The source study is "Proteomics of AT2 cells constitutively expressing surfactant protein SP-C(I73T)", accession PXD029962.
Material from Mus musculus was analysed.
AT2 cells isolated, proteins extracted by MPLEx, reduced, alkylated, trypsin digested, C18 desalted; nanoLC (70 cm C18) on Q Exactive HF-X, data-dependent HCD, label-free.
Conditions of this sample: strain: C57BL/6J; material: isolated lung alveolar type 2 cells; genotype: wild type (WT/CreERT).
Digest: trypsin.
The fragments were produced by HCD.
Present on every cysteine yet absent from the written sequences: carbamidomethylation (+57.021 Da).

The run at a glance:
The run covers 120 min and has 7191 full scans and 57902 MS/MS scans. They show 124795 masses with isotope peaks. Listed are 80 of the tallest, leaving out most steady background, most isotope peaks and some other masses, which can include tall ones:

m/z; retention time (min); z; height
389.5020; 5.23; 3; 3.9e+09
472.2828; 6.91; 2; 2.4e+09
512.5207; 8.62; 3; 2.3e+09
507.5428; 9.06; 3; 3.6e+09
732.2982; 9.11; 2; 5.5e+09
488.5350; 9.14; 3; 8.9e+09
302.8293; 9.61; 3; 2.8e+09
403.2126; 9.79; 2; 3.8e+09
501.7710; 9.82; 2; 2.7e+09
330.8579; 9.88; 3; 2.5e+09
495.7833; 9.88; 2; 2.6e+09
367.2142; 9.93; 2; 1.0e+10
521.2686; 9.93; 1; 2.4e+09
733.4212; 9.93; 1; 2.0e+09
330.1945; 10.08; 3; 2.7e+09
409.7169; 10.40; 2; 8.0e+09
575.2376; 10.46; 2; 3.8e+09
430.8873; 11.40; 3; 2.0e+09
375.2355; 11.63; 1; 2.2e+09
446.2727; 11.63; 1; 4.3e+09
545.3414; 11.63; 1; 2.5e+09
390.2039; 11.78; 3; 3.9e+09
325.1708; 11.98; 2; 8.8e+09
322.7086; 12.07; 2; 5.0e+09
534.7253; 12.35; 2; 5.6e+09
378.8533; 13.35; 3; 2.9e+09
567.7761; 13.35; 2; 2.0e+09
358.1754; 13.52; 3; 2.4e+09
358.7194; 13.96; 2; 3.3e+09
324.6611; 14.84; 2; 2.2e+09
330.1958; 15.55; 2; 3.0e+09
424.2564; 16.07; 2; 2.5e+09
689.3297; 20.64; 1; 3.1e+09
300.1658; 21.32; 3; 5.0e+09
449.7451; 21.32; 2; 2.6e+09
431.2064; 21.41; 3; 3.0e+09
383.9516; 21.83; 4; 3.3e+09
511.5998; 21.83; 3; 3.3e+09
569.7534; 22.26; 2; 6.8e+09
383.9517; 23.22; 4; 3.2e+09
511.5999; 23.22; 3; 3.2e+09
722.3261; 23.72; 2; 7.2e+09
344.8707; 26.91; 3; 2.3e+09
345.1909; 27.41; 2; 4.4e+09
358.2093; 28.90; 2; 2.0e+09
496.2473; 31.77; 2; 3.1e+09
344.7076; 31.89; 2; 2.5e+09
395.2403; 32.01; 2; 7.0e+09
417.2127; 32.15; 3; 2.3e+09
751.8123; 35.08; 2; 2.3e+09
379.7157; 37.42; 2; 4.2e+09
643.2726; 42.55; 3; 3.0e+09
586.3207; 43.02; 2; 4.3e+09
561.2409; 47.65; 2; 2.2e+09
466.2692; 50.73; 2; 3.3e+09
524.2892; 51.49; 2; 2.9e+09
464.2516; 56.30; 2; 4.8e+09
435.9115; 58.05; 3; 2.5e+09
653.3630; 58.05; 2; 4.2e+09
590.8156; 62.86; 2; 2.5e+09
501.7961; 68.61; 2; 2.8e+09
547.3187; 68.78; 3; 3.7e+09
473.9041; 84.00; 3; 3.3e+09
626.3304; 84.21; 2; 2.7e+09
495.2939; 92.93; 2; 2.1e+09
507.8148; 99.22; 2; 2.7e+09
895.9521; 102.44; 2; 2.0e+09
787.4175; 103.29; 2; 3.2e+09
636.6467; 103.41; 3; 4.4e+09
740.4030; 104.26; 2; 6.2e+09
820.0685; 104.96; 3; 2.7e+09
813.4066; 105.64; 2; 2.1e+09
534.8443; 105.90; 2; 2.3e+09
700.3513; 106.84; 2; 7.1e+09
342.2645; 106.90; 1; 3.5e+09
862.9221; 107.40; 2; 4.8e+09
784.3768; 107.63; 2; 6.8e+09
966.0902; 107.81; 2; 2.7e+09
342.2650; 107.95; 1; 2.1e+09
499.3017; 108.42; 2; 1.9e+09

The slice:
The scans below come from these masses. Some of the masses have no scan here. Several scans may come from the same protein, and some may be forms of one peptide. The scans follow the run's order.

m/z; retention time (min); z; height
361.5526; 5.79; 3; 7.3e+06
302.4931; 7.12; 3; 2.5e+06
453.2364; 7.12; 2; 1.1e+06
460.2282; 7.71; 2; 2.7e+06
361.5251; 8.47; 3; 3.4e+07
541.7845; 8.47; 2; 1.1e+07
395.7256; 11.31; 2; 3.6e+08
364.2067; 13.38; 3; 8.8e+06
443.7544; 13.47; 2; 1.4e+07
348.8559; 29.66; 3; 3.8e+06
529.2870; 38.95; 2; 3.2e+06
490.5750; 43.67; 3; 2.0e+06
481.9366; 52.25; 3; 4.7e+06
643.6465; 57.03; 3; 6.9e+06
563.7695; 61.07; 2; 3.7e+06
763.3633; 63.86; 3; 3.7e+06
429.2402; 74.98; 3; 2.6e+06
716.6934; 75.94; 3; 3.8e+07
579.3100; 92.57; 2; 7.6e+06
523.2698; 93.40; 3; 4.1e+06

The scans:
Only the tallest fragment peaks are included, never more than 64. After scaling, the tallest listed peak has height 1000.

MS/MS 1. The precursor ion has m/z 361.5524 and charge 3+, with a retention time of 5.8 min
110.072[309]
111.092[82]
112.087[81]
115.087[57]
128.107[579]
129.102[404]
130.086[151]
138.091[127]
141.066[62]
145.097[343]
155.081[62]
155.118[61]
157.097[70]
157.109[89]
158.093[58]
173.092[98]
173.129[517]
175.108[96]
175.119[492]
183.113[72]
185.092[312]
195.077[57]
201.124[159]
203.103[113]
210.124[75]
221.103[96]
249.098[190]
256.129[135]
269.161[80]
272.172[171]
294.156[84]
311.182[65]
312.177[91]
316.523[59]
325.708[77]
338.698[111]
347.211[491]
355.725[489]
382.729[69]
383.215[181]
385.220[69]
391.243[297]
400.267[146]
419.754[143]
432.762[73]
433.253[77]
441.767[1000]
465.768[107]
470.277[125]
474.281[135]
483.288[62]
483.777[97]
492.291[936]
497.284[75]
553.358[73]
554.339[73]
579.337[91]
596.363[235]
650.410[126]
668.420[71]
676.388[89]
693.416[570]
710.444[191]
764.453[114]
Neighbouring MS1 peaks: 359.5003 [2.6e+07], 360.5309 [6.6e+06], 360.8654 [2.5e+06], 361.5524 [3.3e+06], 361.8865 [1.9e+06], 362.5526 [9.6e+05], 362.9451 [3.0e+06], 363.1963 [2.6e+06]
Assigned peaks: R-NH3 immonium (112.09) | int TA-CO (145.10) | int PG (155.08) | y_1-H2O (157.11) | y_1-NH3 (158.09) | int TA (173.09) | a_2 (173.13) | int TT-CO (175.11) | y_1 (175.12) | b_2-H2O (183.11) | int TT-H2O (185.09) | b_2 (201.12) | int TT (203.10) | y_2 (272.17) | int PGR (311.18) | y_6-NH3^2+ (347.21) | y_6^2+ (355.73) | y_7-NH3^2+ (382.73) | y_7^2+ (391.24) | y_3 (400.27) | y_8-H2O^2+ (432.76) | y_8-NH3^2+ (433.25) | y_8^2+ (441.77) | y_9-H2O^2+ (483.29) | y_9-NH3^2+ (483.78) | y_9^2+ (492.29) | y_5-NH3 (596.36) | y_6-NH3 (693.42) | y_6 (710.44) | y_7-NH3 (764.45)
Call: VTTAPGRKPR (secure)
Source protein: High mobility group protein HMG-I/HMG-Y (Hmga1, P17095)

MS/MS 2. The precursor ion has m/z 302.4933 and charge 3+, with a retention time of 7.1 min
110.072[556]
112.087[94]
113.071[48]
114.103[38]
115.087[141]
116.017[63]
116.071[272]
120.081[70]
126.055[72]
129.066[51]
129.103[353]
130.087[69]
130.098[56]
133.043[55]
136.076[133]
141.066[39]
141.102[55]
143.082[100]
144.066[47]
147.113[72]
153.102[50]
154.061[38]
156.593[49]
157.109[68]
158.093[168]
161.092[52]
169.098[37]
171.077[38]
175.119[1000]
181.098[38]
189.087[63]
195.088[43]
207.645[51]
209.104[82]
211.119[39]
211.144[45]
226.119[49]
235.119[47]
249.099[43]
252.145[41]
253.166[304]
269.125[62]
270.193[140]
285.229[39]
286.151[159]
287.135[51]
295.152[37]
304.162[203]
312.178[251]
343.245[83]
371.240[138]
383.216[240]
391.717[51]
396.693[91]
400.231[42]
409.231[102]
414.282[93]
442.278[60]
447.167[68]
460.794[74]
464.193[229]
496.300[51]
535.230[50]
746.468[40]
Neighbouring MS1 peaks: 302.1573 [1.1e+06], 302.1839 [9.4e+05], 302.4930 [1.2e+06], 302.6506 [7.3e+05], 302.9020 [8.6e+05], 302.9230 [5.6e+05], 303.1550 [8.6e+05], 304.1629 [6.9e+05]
Assigned peaks: R-NH3 immonium (112.09) | C(cam) immonium (133.04) | y_1-H2O (157.11) | y_1-NH3 (158.09) | y_1 (175.12) | b_2-NH3 (253.17) | b_2 (270.19) | y_2-H2O (286.15) | y_2-NH3 (287.14) | y_2 (304.16) | a_3 (343.25) | b_3 (371.24) | y_6^2+ (396.69) | a_4 (414.28) | b_4 (442.28) | y_3-NH3 (447.17) | y_3 (464.19) | y_4 (535.23)
Call: LRTACER (secure)
Source protein: Heat shock cognate 71 kDa protein (Hspa8, P63017) (or a close relative)

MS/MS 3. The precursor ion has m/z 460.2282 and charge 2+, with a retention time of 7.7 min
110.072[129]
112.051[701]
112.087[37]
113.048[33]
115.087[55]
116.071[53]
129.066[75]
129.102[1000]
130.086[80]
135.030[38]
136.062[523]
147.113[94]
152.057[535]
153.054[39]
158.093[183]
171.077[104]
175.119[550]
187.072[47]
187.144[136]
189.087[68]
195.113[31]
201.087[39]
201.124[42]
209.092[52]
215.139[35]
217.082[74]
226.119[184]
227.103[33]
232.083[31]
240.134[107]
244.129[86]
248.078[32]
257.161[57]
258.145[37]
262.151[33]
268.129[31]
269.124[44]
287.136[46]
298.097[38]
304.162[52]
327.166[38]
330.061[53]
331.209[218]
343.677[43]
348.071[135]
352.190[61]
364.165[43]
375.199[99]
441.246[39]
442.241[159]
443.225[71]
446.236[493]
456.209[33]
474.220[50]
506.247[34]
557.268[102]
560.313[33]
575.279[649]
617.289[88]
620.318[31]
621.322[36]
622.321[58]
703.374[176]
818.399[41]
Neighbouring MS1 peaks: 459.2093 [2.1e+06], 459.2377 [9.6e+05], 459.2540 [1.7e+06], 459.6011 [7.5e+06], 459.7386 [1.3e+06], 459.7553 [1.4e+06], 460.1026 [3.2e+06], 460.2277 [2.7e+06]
Assigned peaks: R-NH3 immonium (112.09) | y_1-NH3 (158.09) | y_1 (175.12) | a_2 (189.09) | b_2 (217.08) | y_2-NH3 (287.14) | y_2 (304.16) | b_3-H2O (327.17) | y_6-NH3^2+ (343.68) | y_6^2+ (352.19) | b_7-H2O^2+ (364.17) | y_3 (375.20) | y_4 (446.24) | b_4-H2O (456.21) | b_4 (474.22) | y_5-H2O (557.27) | y_5 (575.28) | y_6 (703.37) | y_7 (818.40)
Call: TDKEAAER (secure)
Source protein: Regulation of nuclear pre-mRNA domain-containing protein 1B (Rprd1b, Q9CSU0)

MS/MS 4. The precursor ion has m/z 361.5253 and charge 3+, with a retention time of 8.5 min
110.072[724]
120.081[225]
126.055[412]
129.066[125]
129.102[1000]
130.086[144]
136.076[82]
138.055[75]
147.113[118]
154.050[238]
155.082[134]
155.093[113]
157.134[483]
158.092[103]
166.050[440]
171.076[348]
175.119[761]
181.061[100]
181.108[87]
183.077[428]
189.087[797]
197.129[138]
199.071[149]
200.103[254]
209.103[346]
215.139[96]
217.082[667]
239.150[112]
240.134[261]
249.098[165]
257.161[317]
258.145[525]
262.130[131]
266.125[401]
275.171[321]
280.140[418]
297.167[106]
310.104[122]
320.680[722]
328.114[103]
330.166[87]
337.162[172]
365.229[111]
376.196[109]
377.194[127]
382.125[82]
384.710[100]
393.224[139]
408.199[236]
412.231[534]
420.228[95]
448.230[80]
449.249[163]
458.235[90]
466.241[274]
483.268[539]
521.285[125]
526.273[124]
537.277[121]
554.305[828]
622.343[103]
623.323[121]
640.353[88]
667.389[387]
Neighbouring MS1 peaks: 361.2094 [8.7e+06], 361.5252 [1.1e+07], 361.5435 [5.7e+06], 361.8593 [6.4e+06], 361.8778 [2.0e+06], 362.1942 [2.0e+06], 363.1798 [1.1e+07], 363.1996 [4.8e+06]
Assigned peaks: H immonium (110.07) | y_1-H2O (129.10) | y_1-NH3 (130.09) | y_1 (147.11) | b_2-NH3 (183.08) | b_2 (200.10) | y_2-H2O (257.16) | y_2-NH3 (258.15) | y_2 (275.17) | int AAH (280.14) | int SEL (330.17) | int AHQ (337.16) | int LAAH (393.22) | int AAHQ (408.20) | y_3 (412.23) | y_4-NH3 (466.24) | y_4 (483.27) | y_5-NH3 (537.28) | y_5 (554.31) | y_6 (667.39)
Call: AQSELAAHQK (secure)
Source protein: Proteasome subunit alpha type-1 (Psma1, Q9R1P4)

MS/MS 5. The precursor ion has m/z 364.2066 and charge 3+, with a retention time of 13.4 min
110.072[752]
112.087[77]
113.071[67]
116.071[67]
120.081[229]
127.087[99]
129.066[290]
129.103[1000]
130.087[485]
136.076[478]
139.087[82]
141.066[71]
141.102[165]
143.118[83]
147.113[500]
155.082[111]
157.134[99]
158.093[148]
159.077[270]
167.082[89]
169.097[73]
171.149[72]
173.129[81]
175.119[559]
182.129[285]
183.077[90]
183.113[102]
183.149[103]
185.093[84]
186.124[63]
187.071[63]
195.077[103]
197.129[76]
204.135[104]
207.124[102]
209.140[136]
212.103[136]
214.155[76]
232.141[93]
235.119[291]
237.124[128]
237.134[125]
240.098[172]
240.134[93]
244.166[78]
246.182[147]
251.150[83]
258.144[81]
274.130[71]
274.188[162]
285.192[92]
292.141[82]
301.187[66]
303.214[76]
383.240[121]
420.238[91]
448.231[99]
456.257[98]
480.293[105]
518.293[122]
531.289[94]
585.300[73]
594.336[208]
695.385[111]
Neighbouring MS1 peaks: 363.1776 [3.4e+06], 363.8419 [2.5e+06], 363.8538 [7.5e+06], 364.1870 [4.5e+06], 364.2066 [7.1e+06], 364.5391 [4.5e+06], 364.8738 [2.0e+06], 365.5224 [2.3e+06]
Assigned peaks: H immonium (110.07) | y_1-H2O (129.10) | y_1-NH3 (130.09) | y_1 (147.11) | a_2 (157.13) | int GGP (212.10) | y_2 (246.18) | int GPH (292.14) | y_3 (383.24) | y_4 (480.29) | y_6 (594.34) | y_7 (695.39)
Call: ALT[-18.0106]QTGGPHVK (favoured)
Source protein: Filamin-A (Flna, Q8BTM8), if the peptide is right

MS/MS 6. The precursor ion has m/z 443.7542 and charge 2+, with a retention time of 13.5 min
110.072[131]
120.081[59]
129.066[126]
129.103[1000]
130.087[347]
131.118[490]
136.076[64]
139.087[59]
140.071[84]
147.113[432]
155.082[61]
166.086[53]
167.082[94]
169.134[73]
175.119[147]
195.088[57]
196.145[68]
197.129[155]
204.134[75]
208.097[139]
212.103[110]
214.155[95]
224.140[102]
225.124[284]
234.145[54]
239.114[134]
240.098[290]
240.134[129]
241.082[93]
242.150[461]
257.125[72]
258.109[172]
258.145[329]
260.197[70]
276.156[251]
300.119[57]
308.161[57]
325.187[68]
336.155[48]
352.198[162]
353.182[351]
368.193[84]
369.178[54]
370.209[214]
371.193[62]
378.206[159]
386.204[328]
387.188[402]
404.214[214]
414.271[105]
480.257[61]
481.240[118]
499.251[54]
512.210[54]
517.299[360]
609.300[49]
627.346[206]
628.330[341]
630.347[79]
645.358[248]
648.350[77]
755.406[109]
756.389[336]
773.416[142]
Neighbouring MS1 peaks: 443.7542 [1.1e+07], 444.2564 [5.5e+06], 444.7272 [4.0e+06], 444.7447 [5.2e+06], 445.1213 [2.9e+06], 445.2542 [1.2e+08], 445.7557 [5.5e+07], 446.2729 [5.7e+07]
Assigned peaks: y_1-H2O (129.10) | y_1-NH3 (130.09) | y_1 (147.11) | a_2 (214.16) | b_2-H2O (224.14) | b_2-NH3 (225.12) | int QE-H2O (240.10) | b_2 (242.15) | int QQ (257.13) | int QE (258.11) | y_2-H2O (258.15) | y_2 (276.16) | b_3-H2O (352.20) | b_3-NH3 (353.18) | b_3 (370.21) | int LQE (371.19) | y_6-H2O^2+ (378.21) | y_3-H2O (386.20) | y_3-NH3 (387.19) | y_3 (404.21) | int QLQE (499.25) | y_4 (517.30) | y_5-H2O (627.35) | y_5-NH3 (628.33) | y_5 (645.36) | y_6-H2O (755.41) | y_6-NH3 (756.39) | y_6 (773.42)
Call: IQQLQEK (probable)

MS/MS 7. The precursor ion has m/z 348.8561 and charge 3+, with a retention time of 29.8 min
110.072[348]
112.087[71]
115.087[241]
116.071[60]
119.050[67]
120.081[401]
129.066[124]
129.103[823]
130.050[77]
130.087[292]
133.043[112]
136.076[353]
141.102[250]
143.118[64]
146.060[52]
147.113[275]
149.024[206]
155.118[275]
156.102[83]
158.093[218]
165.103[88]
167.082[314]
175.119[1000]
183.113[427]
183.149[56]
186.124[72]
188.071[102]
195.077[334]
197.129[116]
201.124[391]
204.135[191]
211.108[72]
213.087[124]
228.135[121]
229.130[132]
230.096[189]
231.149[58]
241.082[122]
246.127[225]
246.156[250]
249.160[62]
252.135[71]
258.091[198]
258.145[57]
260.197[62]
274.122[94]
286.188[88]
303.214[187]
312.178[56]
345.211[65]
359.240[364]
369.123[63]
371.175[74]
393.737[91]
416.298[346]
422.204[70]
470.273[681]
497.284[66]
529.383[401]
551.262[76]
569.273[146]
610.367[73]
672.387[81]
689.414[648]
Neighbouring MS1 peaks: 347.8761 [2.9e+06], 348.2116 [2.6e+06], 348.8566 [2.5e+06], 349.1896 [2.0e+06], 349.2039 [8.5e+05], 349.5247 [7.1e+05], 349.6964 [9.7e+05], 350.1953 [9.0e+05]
Assigned peaks: R-NH3 immonium (112.09) | C(cam) immonium (133.04) | y_1-NH3 (158.09) | y_1 (175.12) | b_2-H2O (241.08) | y_2-NH3 (286.19) | y_2 (303.21) | y_5^2+ (345.21) | int PCL (371.18) | y_6^2+ (393.74) | y_3 (416.30) | y_4 (529.38) | y_5-NH3 (672.39) | y_5 (689.41)
Call: EEPCLLKR (secure)
Source protein: Filamin-A (Flna, Q8BTM8) (or a close relative)

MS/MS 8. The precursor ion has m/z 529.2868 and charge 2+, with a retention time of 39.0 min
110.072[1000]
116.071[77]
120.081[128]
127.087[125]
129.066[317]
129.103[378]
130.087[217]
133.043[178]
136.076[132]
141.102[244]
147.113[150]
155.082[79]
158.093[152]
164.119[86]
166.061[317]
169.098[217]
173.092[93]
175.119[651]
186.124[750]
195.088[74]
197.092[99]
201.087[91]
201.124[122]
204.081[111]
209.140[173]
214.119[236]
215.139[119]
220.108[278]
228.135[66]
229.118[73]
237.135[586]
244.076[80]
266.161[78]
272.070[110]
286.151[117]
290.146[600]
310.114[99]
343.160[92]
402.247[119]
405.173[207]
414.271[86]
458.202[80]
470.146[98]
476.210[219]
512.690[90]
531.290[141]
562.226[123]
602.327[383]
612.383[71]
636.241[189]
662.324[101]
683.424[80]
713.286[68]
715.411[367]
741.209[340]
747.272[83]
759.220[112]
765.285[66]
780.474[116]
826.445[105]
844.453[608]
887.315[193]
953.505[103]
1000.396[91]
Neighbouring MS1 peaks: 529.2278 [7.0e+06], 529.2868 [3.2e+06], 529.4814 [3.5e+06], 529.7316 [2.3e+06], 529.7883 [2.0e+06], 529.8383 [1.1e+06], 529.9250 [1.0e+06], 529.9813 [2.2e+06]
Assigned peaks: y_1-NH3 (158.09) | y_1 (175.12) | a_2 (186.12) | b_2-NH3 (197.09) | b_2 (214.12) | y_2-NH3 (286.15) | b_3 (343.16) | y_3 (402.25) | y_4 (531.29) | y_5 (602.33) | y_6 (715.41) | y_7-H2O (826.45) | y_7 (844.45)
Call: NVELAEVQR (secure)
Source protein: Radial spoke head protein 3 homolog A (Rsph3a, Q3UFY4) (or a close relative)

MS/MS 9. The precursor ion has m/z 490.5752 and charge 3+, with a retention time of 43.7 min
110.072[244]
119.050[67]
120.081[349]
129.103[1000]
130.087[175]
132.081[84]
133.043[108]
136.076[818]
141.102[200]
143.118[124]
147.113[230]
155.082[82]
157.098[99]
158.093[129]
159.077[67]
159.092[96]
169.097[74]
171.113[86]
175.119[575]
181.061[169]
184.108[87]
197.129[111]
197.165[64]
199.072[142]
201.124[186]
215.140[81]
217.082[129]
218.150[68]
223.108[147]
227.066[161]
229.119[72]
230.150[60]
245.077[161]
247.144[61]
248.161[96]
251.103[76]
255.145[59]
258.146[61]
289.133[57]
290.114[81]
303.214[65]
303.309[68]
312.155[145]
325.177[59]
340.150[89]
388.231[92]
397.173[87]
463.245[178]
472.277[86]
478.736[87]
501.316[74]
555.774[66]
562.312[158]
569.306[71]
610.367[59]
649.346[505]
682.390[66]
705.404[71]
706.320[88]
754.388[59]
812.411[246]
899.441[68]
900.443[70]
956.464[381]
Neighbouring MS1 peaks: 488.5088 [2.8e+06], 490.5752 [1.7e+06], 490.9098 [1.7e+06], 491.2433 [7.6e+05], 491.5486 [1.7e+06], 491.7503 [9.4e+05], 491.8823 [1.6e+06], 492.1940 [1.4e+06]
Assigned peaks: int GV-CO (129.10) | C(cam) immonium (133.04) | Y immonium (136.08) | int IG-CO (143.12) | int GV (157.10) | y_1-NH3 (158.09) | int IG (171.11) | y_1 (175.12) | int DI-CO (201.12) | a_2 (217.08) | int SY-CO (223.11) | b_2-H2O (227.07) | int DI (229.12) | b_2 (245.08) | int SY (251.10) | int CK (289.13) | y_2 (303.21) | y_5^2+ (325.18) | b_3-H2O (340.15) | b_4-H2O (397.17) | y_3 (463.25) | y_8^2+ (478.74) | y_4 (562.31) | y_5 (649.35) | y_6 (812.41) | y_7 (899.44) | y_7 13C (900.44) | y_8 (956.46)
Call: EDIGVGSYSVCKR (secure)
Source protein: Ribosomal protein S6 kinase alpha-3 (Rps6ka3, P18654) (or a close relative)

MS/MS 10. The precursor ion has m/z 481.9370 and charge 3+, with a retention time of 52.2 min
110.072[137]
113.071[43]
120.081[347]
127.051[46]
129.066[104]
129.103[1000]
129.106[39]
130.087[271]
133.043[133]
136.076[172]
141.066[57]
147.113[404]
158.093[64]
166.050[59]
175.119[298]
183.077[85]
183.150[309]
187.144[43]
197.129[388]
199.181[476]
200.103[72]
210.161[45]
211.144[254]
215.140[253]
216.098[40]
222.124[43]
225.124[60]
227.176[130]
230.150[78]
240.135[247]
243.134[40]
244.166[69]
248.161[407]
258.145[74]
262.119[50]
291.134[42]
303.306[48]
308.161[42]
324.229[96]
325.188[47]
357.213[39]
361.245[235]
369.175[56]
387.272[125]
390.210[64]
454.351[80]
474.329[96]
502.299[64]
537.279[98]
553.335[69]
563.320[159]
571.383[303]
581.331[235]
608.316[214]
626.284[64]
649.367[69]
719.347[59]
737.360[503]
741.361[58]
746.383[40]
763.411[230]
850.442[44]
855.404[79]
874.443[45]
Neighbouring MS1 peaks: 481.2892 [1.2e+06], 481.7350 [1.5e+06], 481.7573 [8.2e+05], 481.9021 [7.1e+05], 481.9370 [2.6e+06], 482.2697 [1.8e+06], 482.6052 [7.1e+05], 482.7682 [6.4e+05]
Assigned peaks: y_1-H2O (129.10) | y_1-NH3 (130.09) | C(cam) immonium (133.04) | y_1 (147.11) | a_2 (215.14) | b_2-H2O (225.12) | y_2-H2O (230.15) | b_2 (243.13) | y_2 (248.16) | int PII (324.23) | int NPI (325.19) | int EKV (357.21) | y_3 (361.25) | y_4 (474.33) | y_5 (571.38) | b_5-H2O (581.33) | y_11-NH3^2+ (649.37) | b_6-H2O (741.36) | b_7-H2O (855.40)
Call: ELEKVCNPIITK (secure)
Source protein: Heat shock cognate 71 kDa protein (Hspa8, P63017)

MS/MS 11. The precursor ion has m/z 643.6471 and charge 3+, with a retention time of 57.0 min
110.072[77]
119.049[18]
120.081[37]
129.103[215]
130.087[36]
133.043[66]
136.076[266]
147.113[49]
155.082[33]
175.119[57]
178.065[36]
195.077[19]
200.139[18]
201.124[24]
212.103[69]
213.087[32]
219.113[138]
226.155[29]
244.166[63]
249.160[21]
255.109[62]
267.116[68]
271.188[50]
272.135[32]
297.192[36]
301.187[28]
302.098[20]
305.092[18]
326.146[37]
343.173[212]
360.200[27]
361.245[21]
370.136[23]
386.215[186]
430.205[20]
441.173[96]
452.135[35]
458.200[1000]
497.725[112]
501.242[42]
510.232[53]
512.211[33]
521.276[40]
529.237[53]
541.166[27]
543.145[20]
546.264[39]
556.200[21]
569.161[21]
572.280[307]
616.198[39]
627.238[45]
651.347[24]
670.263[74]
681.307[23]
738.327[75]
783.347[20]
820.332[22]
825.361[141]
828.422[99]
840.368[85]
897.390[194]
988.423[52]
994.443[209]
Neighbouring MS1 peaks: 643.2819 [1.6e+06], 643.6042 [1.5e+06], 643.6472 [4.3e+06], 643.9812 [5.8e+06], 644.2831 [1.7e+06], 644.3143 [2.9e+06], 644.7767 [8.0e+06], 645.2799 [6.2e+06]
Assigned peaks: y_1-H2O (129.10) | y_1-NH3 (130.09) | C(cam) immonium (133.04) | Y immonium (136.08) | y_1 (147.11) | b_2 (200.14) | y_3 (361.25) | y_4 (521.28) | y_5 (681.31) | y_6 (738.33) | y_7 (825.36) | b_9 (828.42) | y_8 (988.42)
Call: AKASLNGADIYSGCCTLK (secure)
Source protein: Heterogeneous nuclear ribonucleoprotein L (Hnrnpl, Q8R081)

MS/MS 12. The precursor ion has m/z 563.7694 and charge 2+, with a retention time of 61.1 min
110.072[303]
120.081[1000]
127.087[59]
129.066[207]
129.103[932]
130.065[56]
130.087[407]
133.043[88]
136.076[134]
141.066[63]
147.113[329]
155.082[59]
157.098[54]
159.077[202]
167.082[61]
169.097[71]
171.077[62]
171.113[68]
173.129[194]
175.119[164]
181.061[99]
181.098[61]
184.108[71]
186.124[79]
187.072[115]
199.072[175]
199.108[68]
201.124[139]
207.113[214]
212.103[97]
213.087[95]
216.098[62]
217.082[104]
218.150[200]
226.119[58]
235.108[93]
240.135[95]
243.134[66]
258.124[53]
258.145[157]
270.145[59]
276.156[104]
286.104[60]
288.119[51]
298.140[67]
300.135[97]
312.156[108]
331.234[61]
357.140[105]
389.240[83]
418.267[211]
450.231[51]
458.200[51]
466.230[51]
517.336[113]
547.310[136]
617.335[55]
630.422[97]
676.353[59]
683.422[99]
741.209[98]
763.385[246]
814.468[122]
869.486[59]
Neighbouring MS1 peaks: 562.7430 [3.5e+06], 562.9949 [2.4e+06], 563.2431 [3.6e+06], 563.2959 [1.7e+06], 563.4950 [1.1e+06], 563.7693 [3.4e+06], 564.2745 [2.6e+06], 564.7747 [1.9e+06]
Assigned peaks: F immonium (120.08) | y_1-H2O (129.10) | y_1-NH3 (130.09) | y_1 (147.11) | b_2-H2O (199.07) | b_2 (217.08) | y_2-H2O (258.15) | y_2 (276.16) | int ESA (288.12) | y_3 (389.24) | y_5 (547.31) | y_6 (676.35) | y_7 (763.39)
Call: [+42.0106]-SSFSESALEK (secure)
Source protein: Regulation of nuclear pre-mRNA domain-containing protein 1B (Rprd1b, Q9CSU0)

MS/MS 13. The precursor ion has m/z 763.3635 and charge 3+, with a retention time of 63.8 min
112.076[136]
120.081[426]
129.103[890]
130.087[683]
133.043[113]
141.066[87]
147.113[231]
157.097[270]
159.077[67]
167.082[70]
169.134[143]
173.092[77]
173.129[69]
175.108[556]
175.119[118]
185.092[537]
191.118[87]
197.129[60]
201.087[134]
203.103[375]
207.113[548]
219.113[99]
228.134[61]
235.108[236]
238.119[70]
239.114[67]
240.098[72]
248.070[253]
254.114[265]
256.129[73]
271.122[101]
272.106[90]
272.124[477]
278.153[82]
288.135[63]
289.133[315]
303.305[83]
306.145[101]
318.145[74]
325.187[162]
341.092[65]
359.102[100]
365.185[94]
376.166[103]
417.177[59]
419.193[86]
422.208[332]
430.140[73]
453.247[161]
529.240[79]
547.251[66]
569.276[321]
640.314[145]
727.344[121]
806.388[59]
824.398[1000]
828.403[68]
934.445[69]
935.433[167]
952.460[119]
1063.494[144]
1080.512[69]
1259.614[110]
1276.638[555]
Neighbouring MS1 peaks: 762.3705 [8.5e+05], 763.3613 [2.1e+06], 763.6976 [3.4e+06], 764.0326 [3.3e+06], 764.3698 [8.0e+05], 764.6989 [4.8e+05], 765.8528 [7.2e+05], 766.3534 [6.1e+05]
Assigned peaks: F immonium (120.08) | y_1-H2O (129.10) | y_1-NH3 (130.09) | C(cam) immonium (133.04) | int SA-H2O (141.07) | y_1 (147.11) | int SA (159.08) | int PV-CO (169.13) | int AE-CO (173.09) | a_2 (175.11) | b_2-H2O (185.09) | int FA-CO (191.12) | int PV (197.13) | int AE (201.09) | b_2 (203.10) | int SF-CO (207.11) | int FA (219.11) | int VQ (228.13) | int SF (235.11) | int PSA-H2O (238.12) | int SC (248.07) | int PSA (256.13) | b_3-H2O (272.12) | y_2 (278.15) | int SFA-H2O (288.14) | int CK (289.13) | int SFA (306.15) | int PVQ (325.19) | y_3 (365.19) | int SCK (376.17) | b_4-H2O (419.19) | y_4 (422.21) | int PVQQ (453.25) | int PSAFGS (547.25) | y_5 (569.28) | y_6 (640.31) | y_7 (727.34) | y_8-H2O (806.39) | y_8 (824.40) | y_9-H2O (934.45) | y_9-NH3 (935.43) | y_9 (952.46) | y_10-NH3 (1063.49) | y_10 (1080.51) | y_12-NH3 (1259.61) | y_12 (1276.64)
Call: TTSFAESCKPVQQPSAFGSMK (secure)
Source protein: Glycogen synthase kinase-3 beta (Gsk3b, Q9WV60)

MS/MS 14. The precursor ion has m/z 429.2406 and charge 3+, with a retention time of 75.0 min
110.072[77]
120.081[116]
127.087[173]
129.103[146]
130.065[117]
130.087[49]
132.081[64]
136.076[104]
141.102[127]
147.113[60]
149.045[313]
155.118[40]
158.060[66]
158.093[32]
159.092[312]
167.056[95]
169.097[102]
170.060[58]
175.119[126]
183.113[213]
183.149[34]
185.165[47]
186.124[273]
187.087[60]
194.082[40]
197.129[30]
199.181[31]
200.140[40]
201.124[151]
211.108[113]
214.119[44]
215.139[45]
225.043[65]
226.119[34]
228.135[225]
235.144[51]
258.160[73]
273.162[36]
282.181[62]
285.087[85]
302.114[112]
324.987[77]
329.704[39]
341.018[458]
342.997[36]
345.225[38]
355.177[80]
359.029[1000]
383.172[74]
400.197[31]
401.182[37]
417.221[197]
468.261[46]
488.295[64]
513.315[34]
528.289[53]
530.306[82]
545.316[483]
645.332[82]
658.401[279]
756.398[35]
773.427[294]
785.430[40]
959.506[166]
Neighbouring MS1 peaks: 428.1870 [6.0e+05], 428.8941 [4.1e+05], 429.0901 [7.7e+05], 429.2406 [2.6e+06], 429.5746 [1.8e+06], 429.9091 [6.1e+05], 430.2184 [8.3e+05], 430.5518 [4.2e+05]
Assigned peaks: y_1-H2O (129.10) | y_1-NH3 (130.09) | y_1 (147.11) | W immonium (159.09) | a_2 (200.14) | b_2-NH3 (211.11) | b_2 (228.14) | y_5^2+ (273.16) | y_6^2+ (329.70) | int NVW (400.20) | int VWD (401.18) | y_4 (488.30) | y_5-NH3 (528.29) | y_5 (545.32) | y_6 (658.40) | y_7-NH3 (756.40) | y_7 (773.43) | y_8 (959.51)
Call: LNVWDIGGQRK (secure)
Source protein: ADP-ribosylation factor-like protein 3 (Arl3, Q9WUL7)

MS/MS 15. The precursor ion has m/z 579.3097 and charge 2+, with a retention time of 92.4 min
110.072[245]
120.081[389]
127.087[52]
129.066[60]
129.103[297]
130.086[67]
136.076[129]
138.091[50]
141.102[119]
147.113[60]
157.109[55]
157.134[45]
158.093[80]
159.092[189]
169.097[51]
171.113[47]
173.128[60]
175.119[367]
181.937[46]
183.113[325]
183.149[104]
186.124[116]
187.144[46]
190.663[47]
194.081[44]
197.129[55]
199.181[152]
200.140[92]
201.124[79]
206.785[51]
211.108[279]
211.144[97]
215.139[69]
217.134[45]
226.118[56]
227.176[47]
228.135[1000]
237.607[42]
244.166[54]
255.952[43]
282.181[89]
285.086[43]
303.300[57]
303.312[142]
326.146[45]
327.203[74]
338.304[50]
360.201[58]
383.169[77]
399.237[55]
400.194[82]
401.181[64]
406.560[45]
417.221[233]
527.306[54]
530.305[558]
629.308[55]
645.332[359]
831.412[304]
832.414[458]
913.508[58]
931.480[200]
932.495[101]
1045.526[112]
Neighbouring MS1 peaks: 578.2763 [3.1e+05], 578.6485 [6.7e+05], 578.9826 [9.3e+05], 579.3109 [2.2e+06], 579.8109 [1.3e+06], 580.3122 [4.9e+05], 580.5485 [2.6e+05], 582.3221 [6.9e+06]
Compared with scan 14, the neutral mass is about 128.10 Da lighter. Shared peaks include that scan's b_2. Shifted by that mass: scan 14's y_4 to 360.20 (y_3 here), y_5 to 417.22 (y_4 here), y_6 to 530.31 (y_5 here), y_7 to 645.33 (y_6 here), y_8 to 831.41 (y_7 here).
Assigned peaks: y_1-H2O (157.11) | y_1-NH3 (158.09) | W immonium (159.09) | int IG (171.11) | y_1 (175.12) | a_2 (200.14) | b_2-NH3 (211.11) | b_2 (228.14) | b_3 (327.20) | y_3 (360.20) | y_4-NH3 (400.19) | int VWD (401.18) | y_4 (417.22) | y_5 (530.31) | y_6 (645.33) | y_7 (831.41)
Call: LNVWDIGGQR (secure)
Source protein: ADP-ribosylation factor-like protein 3 (Arl3, Q9WUL7)

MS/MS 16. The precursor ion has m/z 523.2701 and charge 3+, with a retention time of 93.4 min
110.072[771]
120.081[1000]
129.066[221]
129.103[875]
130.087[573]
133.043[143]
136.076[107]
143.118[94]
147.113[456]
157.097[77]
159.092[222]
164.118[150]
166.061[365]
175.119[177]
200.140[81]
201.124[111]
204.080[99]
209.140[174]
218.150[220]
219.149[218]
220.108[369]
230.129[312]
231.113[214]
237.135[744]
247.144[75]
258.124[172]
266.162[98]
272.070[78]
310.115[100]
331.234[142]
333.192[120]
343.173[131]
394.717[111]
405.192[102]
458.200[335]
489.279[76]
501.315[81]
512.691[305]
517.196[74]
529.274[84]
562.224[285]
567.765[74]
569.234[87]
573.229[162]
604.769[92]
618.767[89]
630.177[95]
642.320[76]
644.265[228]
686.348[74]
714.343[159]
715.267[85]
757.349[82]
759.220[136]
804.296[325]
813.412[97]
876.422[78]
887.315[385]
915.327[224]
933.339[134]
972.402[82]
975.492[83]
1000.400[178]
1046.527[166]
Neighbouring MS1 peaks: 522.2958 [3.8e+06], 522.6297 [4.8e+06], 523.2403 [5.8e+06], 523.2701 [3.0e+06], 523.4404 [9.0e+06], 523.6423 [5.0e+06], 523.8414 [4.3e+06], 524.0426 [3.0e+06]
Assigned peaks: F immonium (120.08) | y_1-H2O (129.10) | y_1-NH3 (130.09) | y_1 (147.11) | W immonium (159.09) | b_2-H2O (258.12) | y_2 (333.19) | b_3-H2O (405.19) | y_6 (876.42) | y_7 (975.49) | y_8 (1046.53)
Call: QFFVAVEREEWK (probable)
Source protein: Eukaryotic initiation factor 4A-III (Eif4a3, Q91VC3)

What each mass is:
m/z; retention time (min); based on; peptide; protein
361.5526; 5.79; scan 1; VTTAPGRKPR; Hmga1
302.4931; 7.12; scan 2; LRTACER; Hspa8 (or a close relative)
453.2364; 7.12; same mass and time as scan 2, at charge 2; LRTACER; Hspa8 (or a close relative)
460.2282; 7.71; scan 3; TDKEAAER; Rprd1b
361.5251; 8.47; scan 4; AQSELAAHQK; Psma1
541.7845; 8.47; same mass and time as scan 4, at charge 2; AQSELAAHQK; Psma1
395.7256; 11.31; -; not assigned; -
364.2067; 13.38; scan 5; ALT[-18.0106]QTGGPHVK (uncertain); Flna, if the peptide is right
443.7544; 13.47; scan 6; IQQLQEK; -
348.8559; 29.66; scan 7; EEPCLLKR; Flna (or a close relative)
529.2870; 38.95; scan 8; NVELAEVQR; Rsph3a (or a close relative)
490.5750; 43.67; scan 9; EDIGVGSYSVCKR; Rps6ka3 (or a close relative)
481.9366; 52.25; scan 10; ELEKVCNPIITK; Hspa8
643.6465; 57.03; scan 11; AKASLNGADIYSGCCTLK; Hnrnpl
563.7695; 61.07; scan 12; [+42.0106]-SSFSESALEK; Rprd1b
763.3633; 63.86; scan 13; TTSFAESCKPVQQPSAFGSMK; Gsk3b
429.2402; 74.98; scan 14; LNVWDIGGQRK; Arl3
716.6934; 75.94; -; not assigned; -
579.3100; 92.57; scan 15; LNVWDIGGQR; Arl3
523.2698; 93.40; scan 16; QFFVAVEREEWK; Eif4a3

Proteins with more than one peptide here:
- Scans 2 and 10: 2 peptides of Heat shock cognate 71 kDa protein (Hspa8, P63017). These scans cover residues 263-269 and 598-609 of its 646 residues. 1 of the peptides could also come from a close relative.
- Scans 3 and 12: 2 peptides of Regulation of nuclear pre-mRNA domain-containing protein 1B (Rprd1b, Q9CSU0). These scans cover residues 2-11 and 218-225 of its 326 residues.
- Scans 14 and 15: 2 peptides of ADP-ribosylation factor-like protein 3 (Arl3, Q9WUL7). These scans cover residues 63-73 of its 182 residues.